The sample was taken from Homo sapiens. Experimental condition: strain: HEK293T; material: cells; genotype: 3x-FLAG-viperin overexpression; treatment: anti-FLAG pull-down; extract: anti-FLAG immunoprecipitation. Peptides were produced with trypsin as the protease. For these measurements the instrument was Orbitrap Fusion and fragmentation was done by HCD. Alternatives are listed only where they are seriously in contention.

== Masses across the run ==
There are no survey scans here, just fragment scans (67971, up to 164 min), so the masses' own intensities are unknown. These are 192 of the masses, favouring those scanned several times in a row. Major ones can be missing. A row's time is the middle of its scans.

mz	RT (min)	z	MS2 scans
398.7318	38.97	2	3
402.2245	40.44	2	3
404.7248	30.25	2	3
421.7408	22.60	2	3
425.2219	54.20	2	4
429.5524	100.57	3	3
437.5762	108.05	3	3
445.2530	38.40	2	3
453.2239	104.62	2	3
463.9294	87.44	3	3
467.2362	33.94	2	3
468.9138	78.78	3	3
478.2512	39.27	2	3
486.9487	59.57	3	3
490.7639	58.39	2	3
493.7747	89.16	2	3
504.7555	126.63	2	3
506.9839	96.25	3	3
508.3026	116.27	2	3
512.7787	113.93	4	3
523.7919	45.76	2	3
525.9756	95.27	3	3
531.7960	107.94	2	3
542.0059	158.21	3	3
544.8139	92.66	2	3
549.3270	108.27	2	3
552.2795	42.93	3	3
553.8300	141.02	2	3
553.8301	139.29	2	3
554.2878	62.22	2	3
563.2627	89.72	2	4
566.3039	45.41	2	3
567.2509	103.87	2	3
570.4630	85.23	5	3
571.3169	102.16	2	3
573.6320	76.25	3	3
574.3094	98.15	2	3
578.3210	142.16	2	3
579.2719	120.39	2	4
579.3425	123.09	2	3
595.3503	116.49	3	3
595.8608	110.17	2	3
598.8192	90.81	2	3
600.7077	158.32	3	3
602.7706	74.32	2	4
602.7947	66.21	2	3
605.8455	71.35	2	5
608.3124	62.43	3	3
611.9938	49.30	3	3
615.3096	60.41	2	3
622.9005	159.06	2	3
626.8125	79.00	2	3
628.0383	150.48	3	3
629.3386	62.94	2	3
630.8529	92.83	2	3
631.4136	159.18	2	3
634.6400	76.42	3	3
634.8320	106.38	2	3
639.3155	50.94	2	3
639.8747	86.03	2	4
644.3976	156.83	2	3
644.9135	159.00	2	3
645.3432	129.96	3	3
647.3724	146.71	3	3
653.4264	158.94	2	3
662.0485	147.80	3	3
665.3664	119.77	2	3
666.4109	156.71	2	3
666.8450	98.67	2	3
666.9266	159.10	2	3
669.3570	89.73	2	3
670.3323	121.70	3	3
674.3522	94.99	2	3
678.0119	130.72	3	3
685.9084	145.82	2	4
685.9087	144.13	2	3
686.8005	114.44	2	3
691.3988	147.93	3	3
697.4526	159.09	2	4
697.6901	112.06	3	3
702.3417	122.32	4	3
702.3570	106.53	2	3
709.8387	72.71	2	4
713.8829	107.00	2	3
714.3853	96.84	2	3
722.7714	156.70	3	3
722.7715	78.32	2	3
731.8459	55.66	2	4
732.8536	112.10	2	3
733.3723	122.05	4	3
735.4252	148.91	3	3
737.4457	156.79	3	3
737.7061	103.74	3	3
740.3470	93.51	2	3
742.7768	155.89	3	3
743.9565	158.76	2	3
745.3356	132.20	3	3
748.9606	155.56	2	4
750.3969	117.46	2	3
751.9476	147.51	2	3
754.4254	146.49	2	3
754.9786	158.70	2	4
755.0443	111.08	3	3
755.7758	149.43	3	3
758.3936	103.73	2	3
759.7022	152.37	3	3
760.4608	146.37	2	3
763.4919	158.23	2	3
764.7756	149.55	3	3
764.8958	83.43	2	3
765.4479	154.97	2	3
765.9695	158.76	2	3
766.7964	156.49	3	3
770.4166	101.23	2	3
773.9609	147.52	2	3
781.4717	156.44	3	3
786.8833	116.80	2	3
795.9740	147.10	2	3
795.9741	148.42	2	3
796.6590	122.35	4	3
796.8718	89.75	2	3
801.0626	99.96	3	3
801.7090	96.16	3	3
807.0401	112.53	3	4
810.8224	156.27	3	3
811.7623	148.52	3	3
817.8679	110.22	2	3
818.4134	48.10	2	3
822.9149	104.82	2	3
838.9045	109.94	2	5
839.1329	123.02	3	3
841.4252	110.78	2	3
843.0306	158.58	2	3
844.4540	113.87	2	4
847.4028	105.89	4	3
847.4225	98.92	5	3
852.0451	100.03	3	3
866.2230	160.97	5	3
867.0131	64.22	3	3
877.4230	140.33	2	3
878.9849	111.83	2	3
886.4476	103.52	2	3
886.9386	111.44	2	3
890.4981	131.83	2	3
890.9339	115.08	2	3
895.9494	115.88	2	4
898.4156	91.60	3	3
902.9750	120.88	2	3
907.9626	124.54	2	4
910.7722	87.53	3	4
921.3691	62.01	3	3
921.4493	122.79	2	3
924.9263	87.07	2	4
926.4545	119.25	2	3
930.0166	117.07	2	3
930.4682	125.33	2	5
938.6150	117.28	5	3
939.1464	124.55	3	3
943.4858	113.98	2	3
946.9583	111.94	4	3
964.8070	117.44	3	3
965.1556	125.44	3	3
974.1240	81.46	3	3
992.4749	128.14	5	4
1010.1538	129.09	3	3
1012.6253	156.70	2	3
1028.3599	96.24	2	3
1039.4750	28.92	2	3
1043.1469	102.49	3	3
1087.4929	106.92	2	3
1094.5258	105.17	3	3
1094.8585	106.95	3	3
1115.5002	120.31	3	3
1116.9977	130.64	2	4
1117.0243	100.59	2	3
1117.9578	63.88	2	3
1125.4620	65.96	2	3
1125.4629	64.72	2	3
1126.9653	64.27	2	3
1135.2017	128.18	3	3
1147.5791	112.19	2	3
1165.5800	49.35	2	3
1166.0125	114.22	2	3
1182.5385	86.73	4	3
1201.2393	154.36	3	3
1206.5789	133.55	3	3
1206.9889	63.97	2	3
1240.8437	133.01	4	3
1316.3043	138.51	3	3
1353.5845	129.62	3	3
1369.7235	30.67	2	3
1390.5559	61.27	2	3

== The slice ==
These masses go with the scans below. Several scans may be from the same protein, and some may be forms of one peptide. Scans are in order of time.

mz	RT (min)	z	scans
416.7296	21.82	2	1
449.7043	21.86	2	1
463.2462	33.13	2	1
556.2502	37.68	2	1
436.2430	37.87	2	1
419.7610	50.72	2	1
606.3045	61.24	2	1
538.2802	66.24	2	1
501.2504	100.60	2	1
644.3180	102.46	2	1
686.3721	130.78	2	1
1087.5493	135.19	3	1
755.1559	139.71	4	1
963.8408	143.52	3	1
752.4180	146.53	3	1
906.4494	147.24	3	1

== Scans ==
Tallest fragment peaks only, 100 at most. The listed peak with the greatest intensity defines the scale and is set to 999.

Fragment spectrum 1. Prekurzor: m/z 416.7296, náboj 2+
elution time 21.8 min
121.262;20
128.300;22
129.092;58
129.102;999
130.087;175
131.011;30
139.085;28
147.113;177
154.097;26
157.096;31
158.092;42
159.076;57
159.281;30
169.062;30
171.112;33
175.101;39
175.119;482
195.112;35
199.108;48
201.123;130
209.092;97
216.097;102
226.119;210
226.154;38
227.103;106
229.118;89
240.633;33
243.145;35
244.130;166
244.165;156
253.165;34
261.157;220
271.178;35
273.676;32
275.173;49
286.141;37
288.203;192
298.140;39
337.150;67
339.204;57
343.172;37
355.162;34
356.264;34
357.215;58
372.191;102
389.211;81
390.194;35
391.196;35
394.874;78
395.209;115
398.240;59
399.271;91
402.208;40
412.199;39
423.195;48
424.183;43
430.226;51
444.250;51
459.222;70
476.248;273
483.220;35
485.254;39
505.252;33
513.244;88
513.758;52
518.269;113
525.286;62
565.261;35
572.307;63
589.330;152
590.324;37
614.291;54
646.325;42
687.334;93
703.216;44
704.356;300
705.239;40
ID: KDISQNK, 99%
Peak identities: {"129.102": "y1-H2O", "130.087": "y1-NH3", "147.113": "y1", "226.119": "b2-H2O", "227.103": "b2-NH3", "243.145": "y2-H2O", "244.130": "b2", "261.157": "y2", "339.204": "b3-H2O", "357.215": "b3", "372.191": "y3-NH3", "389.211": "y3", "444.250": "b4", "459.222": "y4-NH3", "476.248": "y4", "572.307": "b5", "589.330": "y5", "687.334": "y6-NH3", "704.356": "y6"}

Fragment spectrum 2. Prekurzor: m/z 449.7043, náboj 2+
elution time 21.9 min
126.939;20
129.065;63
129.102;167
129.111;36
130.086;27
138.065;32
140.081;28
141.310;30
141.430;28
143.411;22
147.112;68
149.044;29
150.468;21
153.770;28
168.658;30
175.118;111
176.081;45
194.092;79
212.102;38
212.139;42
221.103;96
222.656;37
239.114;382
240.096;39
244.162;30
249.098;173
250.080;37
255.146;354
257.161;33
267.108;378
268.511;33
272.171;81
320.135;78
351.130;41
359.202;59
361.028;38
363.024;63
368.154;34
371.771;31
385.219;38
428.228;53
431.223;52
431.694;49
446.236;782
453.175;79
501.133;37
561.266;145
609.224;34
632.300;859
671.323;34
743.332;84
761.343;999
ID: HEADSSPR, 99%
Peak identities: {"175.118": "y1", "239.114": "a2", "249.098": "b2-H2O", "255.146": "y2-NH3", "267.108": "b2", "272.171": "y2", "320.135": "b3-H2O", "359.202": "y3", "428.228": "y4-H2O", "446.236": "y4", "453.175": "b4", "561.266": "y5", "609.224": "b6-H2O", "632.300": "y6", "743.332": "y7-H2O", "761.343": "y7"}

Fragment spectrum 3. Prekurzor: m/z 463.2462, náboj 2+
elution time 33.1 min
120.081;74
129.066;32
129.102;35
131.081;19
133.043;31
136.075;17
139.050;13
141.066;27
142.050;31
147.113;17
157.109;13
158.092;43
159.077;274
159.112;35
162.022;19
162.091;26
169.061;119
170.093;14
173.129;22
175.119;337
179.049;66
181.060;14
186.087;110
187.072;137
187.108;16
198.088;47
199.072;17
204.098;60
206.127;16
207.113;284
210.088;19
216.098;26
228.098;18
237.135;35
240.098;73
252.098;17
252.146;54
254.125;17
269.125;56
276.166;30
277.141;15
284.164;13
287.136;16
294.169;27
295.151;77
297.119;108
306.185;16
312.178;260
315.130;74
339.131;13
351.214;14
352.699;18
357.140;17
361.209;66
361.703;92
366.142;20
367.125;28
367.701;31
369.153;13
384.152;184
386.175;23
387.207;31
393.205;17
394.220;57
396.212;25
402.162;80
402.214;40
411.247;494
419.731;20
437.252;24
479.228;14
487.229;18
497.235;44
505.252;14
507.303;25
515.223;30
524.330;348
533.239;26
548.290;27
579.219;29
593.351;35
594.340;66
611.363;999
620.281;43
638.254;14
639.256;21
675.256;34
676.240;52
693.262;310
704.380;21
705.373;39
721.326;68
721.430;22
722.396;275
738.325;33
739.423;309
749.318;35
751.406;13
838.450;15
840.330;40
ID: unidentified

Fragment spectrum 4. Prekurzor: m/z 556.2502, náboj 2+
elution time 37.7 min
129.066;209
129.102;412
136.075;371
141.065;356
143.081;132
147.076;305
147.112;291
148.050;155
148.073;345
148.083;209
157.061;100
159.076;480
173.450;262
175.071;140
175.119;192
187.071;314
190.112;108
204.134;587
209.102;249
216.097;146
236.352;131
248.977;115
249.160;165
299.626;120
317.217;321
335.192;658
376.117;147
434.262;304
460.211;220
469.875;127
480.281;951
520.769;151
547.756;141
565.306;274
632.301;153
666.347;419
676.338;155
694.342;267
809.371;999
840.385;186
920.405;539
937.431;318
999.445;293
ID: SSQDEMVSTK, 99%
Peak identities: {"129.102": "y1-H2O", "147.076": "a2", "147.112": "y1", "157.061": "b2-H2O", "175.071": "b2", "335.192": "y3", "376.117": "int(DEM)", "434.262": "y4", "460.211": "y8-H2O²⁺", "565.306": "y5", "676.338": "y6-H2O", "694.342": "y6", "809.371": "y7", "920.405": "y8-NH3", "937.431": "y8"}

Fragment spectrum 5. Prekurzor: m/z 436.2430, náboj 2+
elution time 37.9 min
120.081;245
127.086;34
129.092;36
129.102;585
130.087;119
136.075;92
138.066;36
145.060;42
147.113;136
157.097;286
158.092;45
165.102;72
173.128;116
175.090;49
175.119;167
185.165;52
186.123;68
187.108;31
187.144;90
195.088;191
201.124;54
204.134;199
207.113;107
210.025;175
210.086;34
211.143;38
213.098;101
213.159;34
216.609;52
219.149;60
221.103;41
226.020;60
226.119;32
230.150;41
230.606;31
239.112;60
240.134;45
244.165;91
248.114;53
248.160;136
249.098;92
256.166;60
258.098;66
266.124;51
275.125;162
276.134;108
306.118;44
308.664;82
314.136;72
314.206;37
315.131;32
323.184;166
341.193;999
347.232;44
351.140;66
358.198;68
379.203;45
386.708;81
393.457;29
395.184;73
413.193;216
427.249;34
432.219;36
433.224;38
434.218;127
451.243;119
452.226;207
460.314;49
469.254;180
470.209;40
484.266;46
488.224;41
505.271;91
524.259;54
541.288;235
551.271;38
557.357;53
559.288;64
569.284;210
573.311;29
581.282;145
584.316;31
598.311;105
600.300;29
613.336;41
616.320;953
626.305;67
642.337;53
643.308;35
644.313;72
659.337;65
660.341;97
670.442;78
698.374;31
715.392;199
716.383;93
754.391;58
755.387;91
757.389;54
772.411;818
ID: VGVFQHGK, 99%
Peak identities: {"120.081": "immonium F", "129.102": "a2", "130.087": "y1-NH3", "147.113": "y1", "157.097": "b2", "186.123": "y2-H2O", "187.108": "y2-NH3", "195.088": "int(HG)", "204.134": "y2", "256.166": "b3", "266.124": "int(QH)", "276.134": "int(FQ)", "308.664": "y5²⁺", "323.184": "y3-H2O", "341.193": "y3", "358.198": "y6²⁺", "386.708": "y7²⁺", "413.193": "int(FQH)", "451.243": "y4-H2O", "452.226": "y4-NH3", "469.254": "y4", "616.320": "y5", "715.392": "y6", "755.387": "y7-NH3", "772.411": "y7"}

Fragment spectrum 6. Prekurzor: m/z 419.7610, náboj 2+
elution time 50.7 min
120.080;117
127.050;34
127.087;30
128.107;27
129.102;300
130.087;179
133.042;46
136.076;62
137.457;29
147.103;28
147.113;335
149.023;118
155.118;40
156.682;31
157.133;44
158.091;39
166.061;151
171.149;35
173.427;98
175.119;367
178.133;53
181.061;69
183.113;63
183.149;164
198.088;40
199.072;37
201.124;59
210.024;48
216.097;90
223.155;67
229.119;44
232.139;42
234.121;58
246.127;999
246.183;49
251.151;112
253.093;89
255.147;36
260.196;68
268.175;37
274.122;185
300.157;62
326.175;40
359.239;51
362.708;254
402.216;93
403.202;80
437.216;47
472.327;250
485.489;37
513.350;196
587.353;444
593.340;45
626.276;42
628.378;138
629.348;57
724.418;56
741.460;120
ID: LPDRPLK, 40%; PLDLRPK, 20%; EVPPRIK, 15%; none of these, 25%
The fragments do not clearly separate these candidates.
Peak identities (first sequence): {"129.102": "y1-H2O", "130.087": "y1-NH3", "147.113": "y1", "183.149": "a2", "260.196": "y2", "513.350": "y4", "628.378": "y5"}

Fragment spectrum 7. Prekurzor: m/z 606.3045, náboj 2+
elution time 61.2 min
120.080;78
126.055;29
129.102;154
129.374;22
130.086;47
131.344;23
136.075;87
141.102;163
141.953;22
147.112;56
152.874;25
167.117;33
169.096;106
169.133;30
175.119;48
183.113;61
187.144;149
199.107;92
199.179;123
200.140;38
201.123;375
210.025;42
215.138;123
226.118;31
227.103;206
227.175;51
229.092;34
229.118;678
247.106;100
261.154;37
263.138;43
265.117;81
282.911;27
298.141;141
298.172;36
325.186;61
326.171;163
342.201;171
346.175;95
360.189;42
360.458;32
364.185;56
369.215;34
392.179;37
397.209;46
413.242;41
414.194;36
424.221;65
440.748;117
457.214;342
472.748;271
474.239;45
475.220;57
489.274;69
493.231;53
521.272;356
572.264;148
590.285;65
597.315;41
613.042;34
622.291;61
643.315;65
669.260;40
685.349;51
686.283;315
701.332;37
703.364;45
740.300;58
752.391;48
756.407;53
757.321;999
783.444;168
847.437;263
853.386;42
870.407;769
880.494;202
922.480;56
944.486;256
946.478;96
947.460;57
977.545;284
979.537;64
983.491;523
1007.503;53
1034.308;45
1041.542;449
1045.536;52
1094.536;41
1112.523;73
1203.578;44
ID: VEIIAN(-17.03)DQGNR, 60%; VEIIANDQ(-17.03)GNR, 5%; VEILANDQ(-17.03)GNR, 5%; none of these, 30%
Peak identities (first sequence): {"175.119": "y1", "199.179": "int(II-CO)", "201.123": "a2", "227.175": "int(II)", "229.118": "b2", "342.201": "b3", "457.214": "y4-NH3", "474.239": "y4", "669.260": "y6-NH3", "686.283": "y6", "740.300": "y7-NH3", "757.321": "y7", "853.386": "y8-NH3", "870.407": "y8", "983.491": "y9", "1112.523": "y10"}

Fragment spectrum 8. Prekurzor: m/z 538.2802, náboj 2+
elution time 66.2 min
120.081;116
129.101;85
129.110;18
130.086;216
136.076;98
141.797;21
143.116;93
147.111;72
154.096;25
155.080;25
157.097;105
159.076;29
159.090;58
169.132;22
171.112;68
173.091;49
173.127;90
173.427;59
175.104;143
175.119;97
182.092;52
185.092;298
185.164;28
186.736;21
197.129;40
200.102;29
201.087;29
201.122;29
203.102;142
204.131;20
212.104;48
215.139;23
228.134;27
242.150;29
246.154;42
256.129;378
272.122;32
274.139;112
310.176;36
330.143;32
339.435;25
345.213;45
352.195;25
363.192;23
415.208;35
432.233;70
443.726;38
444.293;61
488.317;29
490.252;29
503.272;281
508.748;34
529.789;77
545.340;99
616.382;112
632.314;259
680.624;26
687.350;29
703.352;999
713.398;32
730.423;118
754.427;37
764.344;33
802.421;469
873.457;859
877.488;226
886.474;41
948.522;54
ID: TTAVAEAWAR, 99%
Peak identities: {"143.116": "int(AV-CO)", "155.080": "int(TA-H2O)", "159.090": "immonium W", "171.112": "int(AV)", "173.091": "int(TA)", "175.119": "y1", "185.092": "b2-H2O", "201.087": "int(AE)", "203.102": "b2", "242.150": "int(AVA)", "246.154": "y2", "256.129": "b3-H2O", "272.122": "int(AEA)", "274.139": "b3", "415.208": "y3-NH3", "432.233": "y3", "503.272": "y4", "632.314": "y5", "703.352": "y6", "802.421": "y7", "873.457": "y8"}

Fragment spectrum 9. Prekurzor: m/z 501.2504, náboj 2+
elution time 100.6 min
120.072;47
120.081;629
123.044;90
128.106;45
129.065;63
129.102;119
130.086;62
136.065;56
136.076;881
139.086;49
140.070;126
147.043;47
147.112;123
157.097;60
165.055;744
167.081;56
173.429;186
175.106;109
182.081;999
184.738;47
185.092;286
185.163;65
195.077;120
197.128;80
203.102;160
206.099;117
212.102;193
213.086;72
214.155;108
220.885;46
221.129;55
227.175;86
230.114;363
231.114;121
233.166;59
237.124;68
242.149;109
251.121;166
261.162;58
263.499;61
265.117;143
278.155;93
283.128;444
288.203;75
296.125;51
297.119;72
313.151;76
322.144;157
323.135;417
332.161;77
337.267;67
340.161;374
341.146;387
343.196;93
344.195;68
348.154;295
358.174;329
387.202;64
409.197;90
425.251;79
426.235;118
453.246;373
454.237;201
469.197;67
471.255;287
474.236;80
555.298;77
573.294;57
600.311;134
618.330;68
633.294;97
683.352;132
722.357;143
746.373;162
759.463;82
ID: QTQIFTTY, 99%
Peak identities: {"120.081": "immonium F", "136.076": "immonium Y", "175.106": "int(TT-CO)", "182.081": "y1", "185.092": "int(TT-H2O)", "203.102": "int(TT)", "212.102": "b2-H2O", "213.086": "b2-NH3", "214.155": "int(QI-CO)", "230.114": "b2", "233.166": "int(IF-CO)", "242.149": "int(QI)", "261.162": "int(IF)", "265.117": "y2-H2O", "283.128": "y2", "340.161": "b3-H2O", "341.146": "b3-NH3", "343.196": "int(TQI)", "358.174": "b3", "453.246": "b4-H2O", "454.237": "b4-NH3", "471.255": "b4", "600.311": "b5-H2O", "618.330": "b5"}

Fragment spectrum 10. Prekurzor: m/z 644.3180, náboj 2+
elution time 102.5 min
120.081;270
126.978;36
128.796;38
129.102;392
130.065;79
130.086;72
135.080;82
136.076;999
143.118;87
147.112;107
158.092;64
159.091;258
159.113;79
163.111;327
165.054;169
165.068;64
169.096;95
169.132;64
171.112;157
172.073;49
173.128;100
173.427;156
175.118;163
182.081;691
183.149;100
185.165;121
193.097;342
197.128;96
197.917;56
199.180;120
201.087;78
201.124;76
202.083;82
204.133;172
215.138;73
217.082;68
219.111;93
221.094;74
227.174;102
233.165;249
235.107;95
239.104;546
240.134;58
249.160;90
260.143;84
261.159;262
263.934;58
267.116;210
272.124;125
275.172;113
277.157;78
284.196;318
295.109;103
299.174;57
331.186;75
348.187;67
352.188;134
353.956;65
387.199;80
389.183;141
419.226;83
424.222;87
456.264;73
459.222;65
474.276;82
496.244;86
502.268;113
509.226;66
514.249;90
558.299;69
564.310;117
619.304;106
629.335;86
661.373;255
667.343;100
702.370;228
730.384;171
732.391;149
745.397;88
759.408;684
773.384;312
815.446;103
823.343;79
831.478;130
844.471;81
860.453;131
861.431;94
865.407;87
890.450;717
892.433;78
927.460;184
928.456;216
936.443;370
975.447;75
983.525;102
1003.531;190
ID: MKEIAEAYLGY, 99%
Peak identities: {"136.076": "immonium Y", "182.081": "y1", "221.094": "y2-H2O", "239.104": "y2", "260.143": "b2", "272.124": "int(AEA)", "352.188": "y3", "387.199": "b7²⁺", "389.183": "b3", "474.276": "a4", "502.268": "b4", "773.384": "b7", "936.443": "b8"}

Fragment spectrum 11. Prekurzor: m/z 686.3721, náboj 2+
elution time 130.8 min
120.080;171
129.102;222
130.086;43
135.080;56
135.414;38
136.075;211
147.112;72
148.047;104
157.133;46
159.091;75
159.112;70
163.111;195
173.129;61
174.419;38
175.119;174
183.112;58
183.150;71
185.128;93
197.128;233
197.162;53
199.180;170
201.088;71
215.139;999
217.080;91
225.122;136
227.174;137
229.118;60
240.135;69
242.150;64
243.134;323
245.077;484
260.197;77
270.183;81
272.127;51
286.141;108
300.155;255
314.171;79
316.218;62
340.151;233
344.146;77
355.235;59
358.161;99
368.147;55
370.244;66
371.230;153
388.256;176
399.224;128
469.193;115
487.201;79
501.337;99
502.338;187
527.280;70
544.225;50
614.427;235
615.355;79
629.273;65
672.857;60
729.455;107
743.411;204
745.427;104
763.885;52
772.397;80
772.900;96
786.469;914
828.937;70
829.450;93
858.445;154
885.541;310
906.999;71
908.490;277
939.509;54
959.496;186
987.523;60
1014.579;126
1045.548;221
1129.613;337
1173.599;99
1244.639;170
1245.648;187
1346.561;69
ID: EIDEVGDLLQLK, 99%
Peak identities: {"129.102": "y1-H2O", "130.086": "y1-NH3", "147.112": "y1", "199.180": "int(LL-CO)", "215.139": "a2", "217.080": "int(DE-CO)", "225.122": "b2-H2O", "227.174": "int(LL)", "229.118": "int(ID)", "242.150": "int(LQ)", "243.134": "b2", "245.077": "int(DE)", "260.197": "y2", "286.141": "int(EVG)", "340.151": "b3-H2O", "344.146": "int(DEV)", "355.235": "int(LLQ)", "358.161": "b3", "370.244": "y3-H2O", "371.230": "y3-NH3", "388.256": "y3", "469.193": "b4-H2O", "487.201": "b4", "501.337": "y4", "614.427": "y5", "729.455": "y6", "786.469": "y7", "885.541": "y8", "1014.579": "y9", "1129.613": "y10"}
Another precursor seems to contribute: LEGVLAEVAQHYQDTLIR (3+), giving y1 175.119, b3 300.155, b4 399.224, y4 502.338, y7 908.490, y8 1045.548, y9 1173.599, y10 1244.639

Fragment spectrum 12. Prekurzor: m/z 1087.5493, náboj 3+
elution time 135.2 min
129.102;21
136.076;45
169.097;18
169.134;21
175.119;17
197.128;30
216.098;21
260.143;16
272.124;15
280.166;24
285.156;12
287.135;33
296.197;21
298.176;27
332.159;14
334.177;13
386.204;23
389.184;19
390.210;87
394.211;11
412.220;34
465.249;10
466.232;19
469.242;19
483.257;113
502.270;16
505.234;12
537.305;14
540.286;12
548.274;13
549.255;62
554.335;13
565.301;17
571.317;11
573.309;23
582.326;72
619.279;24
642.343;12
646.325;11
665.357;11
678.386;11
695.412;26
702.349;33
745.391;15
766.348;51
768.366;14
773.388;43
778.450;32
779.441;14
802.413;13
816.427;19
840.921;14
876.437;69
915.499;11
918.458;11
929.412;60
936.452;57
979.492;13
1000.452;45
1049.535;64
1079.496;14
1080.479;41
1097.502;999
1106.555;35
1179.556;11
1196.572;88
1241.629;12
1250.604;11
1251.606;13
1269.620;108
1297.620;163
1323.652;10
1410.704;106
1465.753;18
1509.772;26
Compared with scan 10, the neutral mass is about 1973.00 Da heavier. Shared peaks include that scan's b2, b3, b4, b7 and b8.
ID: MKEIAEAYLGYPVTNAVITVPAYFNDSQR, 99%
Peak identities: {"136.076": "immonium Y", "169.097": "int(PA)", "169.134": "int(PV-CO)", "175.119": "y1", "197.128": "int(PV)", "216.098": "int(TN)", "260.143": "b2", "272.124": "int(AEA)", "280.166": "int(PVT-H2O)", "285.156": "int(NAV)", "287.135": "int(TNA)", "298.176": "int(PVT)", "332.159": "int(PAY)", "334.177": "int(YLG)", "386.204": "int(VTNA)", "389.184": "b3", "390.210": "y3", "412.220": "int(PVTN)", "483.257": "int(PVTNA)", "502.270": "b4", "505.234": "y4", "549.255": "y9²⁺", "573.309": "b5", "582.326": "int(PVTNAV)", "619.279": "y5", "702.349": "b6", "745.391": "a7", "766.348": "y6", "773.388": "b7", "840.921": "b15²⁺", "876.437": "b16²⁺", "929.412": "y7", "936.452": "b8", "1000.452": "y8", "1049.535": "b9", "1079.496": "y9-H2O", "1080.479": "y9-NH3", "1097.502": "y9", "1106.555": "b10", "1196.572": "y10", "1241.629": "a11", "1251.606": "b11-H2O", "1269.620": "b11", "1297.620": "y11", "1410.704": "y12", "1465.753": "b13", "1509.772": "y13"}

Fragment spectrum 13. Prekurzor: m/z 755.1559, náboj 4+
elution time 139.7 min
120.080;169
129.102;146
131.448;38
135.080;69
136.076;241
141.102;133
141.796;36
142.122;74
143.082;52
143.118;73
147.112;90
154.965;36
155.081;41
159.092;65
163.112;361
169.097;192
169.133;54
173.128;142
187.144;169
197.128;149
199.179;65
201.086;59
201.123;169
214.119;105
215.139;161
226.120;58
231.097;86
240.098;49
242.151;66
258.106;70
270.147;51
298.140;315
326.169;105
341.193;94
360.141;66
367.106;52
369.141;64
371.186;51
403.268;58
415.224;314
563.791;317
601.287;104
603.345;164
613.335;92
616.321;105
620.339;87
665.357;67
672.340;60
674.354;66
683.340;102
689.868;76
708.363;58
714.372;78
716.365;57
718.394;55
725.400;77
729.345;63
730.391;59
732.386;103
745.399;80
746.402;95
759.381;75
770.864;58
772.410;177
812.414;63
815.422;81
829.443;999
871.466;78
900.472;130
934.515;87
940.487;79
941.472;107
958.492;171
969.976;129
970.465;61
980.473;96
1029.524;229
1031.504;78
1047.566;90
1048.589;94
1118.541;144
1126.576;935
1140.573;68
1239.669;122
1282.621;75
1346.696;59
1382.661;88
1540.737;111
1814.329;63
ID: LTEEQIEALLHTVTSILPAEPEAEQKK, 99%
Peak identities: {"129.102": "y1-H2O", "141.102": "int(PA-CO)", "147.112": "y1", "169.097": "int(PA)", "173.128": "int(TV-CO)", "187.144": "a2", "197.128": "b2-H2O", "201.086": "int(EA)", "201.123": "int(TV)", "215.139": "b2", "231.097": "int(TE)", "242.151": "int(QI)", "298.140": "int(PAE)", "326.169": "b3-H2O", "360.141": "int(TEE)", "403.268": "y3", "415.224": "y7²⁺", "563.791": "y10²⁺", "601.287": "b5", "603.345": "y5", "620.339": "y11²⁺", "683.340": "int(PEAEQK)", "689.868": "b12²⁺", "714.372": "b6", "730.391": "b13-H2O²⁺", "732.386": "y6", "812.414": "y7-NH3", "829.443": "y7", "940.487": "y8-H2O", "941.472": "y8-NH3", "958.492": "y8", "1029.524": "y9", "1126.576": "y10", "1239.669": "y11"}

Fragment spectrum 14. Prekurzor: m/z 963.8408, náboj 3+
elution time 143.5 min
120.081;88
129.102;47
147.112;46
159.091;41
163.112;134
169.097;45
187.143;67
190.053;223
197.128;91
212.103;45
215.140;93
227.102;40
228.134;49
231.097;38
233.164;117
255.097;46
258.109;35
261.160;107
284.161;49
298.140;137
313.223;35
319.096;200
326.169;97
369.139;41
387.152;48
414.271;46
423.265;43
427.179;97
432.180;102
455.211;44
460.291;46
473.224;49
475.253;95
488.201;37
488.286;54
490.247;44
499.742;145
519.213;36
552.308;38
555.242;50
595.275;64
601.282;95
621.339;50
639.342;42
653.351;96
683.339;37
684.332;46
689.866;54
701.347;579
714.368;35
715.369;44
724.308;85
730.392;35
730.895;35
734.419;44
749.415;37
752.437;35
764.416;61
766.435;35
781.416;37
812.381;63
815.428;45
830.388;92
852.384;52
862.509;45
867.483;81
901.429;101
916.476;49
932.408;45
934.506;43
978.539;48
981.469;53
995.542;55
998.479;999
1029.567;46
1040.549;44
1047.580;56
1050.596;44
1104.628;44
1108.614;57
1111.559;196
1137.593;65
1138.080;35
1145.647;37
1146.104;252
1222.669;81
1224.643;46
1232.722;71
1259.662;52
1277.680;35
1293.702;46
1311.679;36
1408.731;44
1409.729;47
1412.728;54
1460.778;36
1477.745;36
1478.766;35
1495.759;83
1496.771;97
Relative to scan 13, this peptide measures about 128.09 Da lighter. Recurring here: that scan's b2, b5, b6, b12²⁺ and y1. Moved by the same mass: that scan's y5 to 475.253 (y4 here), y7 to 701.347 (y6 here), y8 to 830.388 (y7 here), y9 to 901.429 (y8 here), y10 to 998.479 (y9 here).
ID: LTEEQIEALLHTVTSILPAEPEAEQK, 99%
Peak identities: {"129.102": "y1-H2O", "147.112": "y1", "169.097": "int(PA)", "187.143": "a2", "197.128": "b2-H2O", "215.140": "b2", "227.102": "int(EP)", "231.097": "int(TE)", "258.109": "int(EQ)", "298.140": "int(PAE)", "326.169": "b3-H2O", "369.139": "int(EEQ-H2O)", "387.152": "int(EEQ)", "427.179": "int(AEPE)", "455.211": "b4-H2O", "473.224": "b4", "475.253": "y4", "488.201": "int(TEEQ)", "499.742": "y9²⁺", "555.242": "int(PEAEQ)", "595.275": "int(PAEPEA)", "601.282": "b5", "639.342": "b11²⁺", "683.339": "y6-H2O", "689.866": "b12²⁺", "701.347": "y6", "714.368": "b6", "730.392": "b13-H2O²⁺", "730.895": "b13-NH3²⁺", "781.416": "b14-NH3²⁺", "812.381": "y7-H2O", "830.388": "y7", "901.429": "y8", "998.479": "y9", "1111.559": "y10", "1224.643": "y11", "1259.662": "b11-H2O", "1277.680": "b11", "1311.679": "y12", "1412.728": "y13", "1460.778": "b13-NH3"}
Another precursor seems to contribute: LFIGGLPNYLNDDQVKELLTSFGPLK (3+), giving b2 261.160, y4 414.271, b5 488.286, y7 749.415, y8 862.509, y10 1104.628, y11 1232.722

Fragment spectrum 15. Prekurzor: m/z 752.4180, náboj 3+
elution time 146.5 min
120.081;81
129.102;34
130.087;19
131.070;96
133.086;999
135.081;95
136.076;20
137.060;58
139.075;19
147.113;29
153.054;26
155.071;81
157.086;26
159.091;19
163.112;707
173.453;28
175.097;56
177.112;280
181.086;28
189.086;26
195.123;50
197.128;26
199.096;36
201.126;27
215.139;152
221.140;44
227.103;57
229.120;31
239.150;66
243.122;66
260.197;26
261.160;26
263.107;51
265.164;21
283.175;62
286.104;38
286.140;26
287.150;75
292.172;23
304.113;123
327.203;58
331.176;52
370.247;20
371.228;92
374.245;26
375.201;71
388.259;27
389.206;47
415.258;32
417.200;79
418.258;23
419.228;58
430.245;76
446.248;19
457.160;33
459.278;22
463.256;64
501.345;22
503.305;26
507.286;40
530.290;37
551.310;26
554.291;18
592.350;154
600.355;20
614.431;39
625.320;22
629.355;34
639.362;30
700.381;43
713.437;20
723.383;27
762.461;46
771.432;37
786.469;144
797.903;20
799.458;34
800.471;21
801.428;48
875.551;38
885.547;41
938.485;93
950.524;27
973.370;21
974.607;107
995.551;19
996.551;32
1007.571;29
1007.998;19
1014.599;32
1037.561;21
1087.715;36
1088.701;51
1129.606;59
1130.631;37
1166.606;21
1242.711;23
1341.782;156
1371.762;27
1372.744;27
Relative to scan 11, the neutral mass is about 883.50 Da heavier. The peaks in common include that scan's y2, y3, y4, y5, y7, y8, y9 and y10.
ID: EILDTALKEIDEVGDLLQLK, 90%
Peak identities: {"129.102": "y1-H2O", "130.087": "y1-NH3", "147.113": "y1", "215.139": "a2", "260.197": "y2", "370.247": "y3-H2O", "371.228": "y3-NH3", "388.259": "y3", "501.345": "y4", "507.286": "b9²⁺", "554.291": "b5-H2O", "614.431": "y5", "625.320": "b6-H2O", "786.469": "y7", "885.547": "y8", "950.524": "y17²⁺", "995.551": "b9-H2O", "996.551": "b9-NH3", "1014.599": "y9", "1129.606": "y10", "1242.711": "y11", "1371.762": "y12"}

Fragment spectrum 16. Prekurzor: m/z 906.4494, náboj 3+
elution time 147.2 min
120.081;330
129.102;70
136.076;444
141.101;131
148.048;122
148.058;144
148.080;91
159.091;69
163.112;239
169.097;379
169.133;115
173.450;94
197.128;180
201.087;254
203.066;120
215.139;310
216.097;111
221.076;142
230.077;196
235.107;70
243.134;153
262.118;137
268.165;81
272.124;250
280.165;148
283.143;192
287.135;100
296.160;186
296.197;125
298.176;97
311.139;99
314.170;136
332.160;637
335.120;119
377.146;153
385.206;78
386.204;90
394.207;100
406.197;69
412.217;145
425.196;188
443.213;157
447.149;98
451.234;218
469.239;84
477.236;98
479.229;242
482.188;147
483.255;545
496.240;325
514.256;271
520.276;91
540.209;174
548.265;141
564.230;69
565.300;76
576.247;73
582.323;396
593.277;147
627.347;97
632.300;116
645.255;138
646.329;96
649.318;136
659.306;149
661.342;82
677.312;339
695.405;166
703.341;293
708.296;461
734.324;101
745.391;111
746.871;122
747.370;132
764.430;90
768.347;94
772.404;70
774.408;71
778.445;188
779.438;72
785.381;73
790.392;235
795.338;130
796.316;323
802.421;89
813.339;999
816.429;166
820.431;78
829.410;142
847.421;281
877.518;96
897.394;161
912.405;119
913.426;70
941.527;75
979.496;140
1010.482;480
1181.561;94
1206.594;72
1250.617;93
ID: EIAEAYLGYPVTNAVITVPAYFNDS, 99%
Peak identities: {"120.081": "immonium F", "136.076": "immonium Y", "203.066": "y2-H2O", "215.139": "a2", "221.076": "y2", "243.134": "b2", "268.165": "int(VPA)", "272.124": "int(AEA)", "280.165": "int(PVT-H2O)", "287.135": "int(TNA)", "296.160": "b3-H2O", "298.176": "int(PVT)", "314.170": "b3", "332.160": "int(PAY)", "335.120": "y3", "377.146": "int(FND)", "385.206": "int(IAEA)", "386.204": "int(VTNA)", "412.217": "int(PVTN)", "425.196": "b4-H2O", "443.213": "b4", "477.236": "int(EAYL)", "479.229": "int(PAYF)", "482.188": "y4", "483.255": "int(PVTNA)", "496.240": "b5-H2O", "514.256": "b5", "540.209": "int(YFND)", "582.323": "int(PVTNAV)", "645.255": "y5", "649.318": "a6", "659.306": "b6-H2O", "677.312": "b6", "708.296": "int(PAYFND)", "790.392": "b7", "795.338": "y7-H2O", "796.316": "y7-NH3", "813.339": "y7", "829.410": "b8-H2O", "847.421": "b8", "912.405": "y8", "1010.482": "b9", "1206.594": "b11"}

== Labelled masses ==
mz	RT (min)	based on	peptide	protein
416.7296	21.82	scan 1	KDISQNK	HSPA1A (or a close relative)
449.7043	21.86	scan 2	HEADSSPR	HAX1
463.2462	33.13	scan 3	unknown	-
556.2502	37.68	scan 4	SSQDEMVSTK	PJA2
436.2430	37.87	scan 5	VGVFQHGK	HSPA1A (or a close relative)
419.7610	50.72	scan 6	LPDRPLK (only a guess)	-
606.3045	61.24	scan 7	VEIIAN(-17.03)DQGNR (uncertain)	HSPA1A (or a close relative), if the peptide is right
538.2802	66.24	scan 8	TTAVAEAWAR	TUBA1C
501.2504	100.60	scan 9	QTQIFTTY	HSPA1A (or a close relative)
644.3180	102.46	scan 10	MKEIAEAYLGY	HSPA1A
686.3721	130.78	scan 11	EIDEVGDLLQLK	SPTLC2
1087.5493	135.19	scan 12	MKEIAEAYLGYPVTNAVITVPAYFNDSQR	HSPA1A
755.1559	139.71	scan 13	LTEEQIEALLHTVTSILPAEPEAEQKK	CRCP
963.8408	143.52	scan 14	LTEEQIEALLHTVTSILPAEPEAEQK	CRCP
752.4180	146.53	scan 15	EILDTALKEIDEVGDLLQLK	SPTLC2
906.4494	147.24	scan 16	EIAEAYLGYPVTNAVITVPAYFNDS	HSPA1A

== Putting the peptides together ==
- Scans 1, 5, 9, 10, 12 and 16: 6 peptides of Heat shock 70 kDa protein 1A (HSPA1A, P0DMV8). These scans cover residues 18-25, 127-155, 251-257 and 424-431 of its 641 residues. 3 of the peptides could also come from a close relative. Scan 7 may belong here too.
- Scans 11 and 15: 2 peptides of Serine palmitoyltransferase 2 (SPTLC2, O15270). These scans cover residues 519-538 of its 562 residues.
- Scans 13 and 14: 2 peptides of DNA-directed RNA polymerase III subunit RPC9 (CRCP, O75575). These scans cover residues 108-134 of its 148 residues.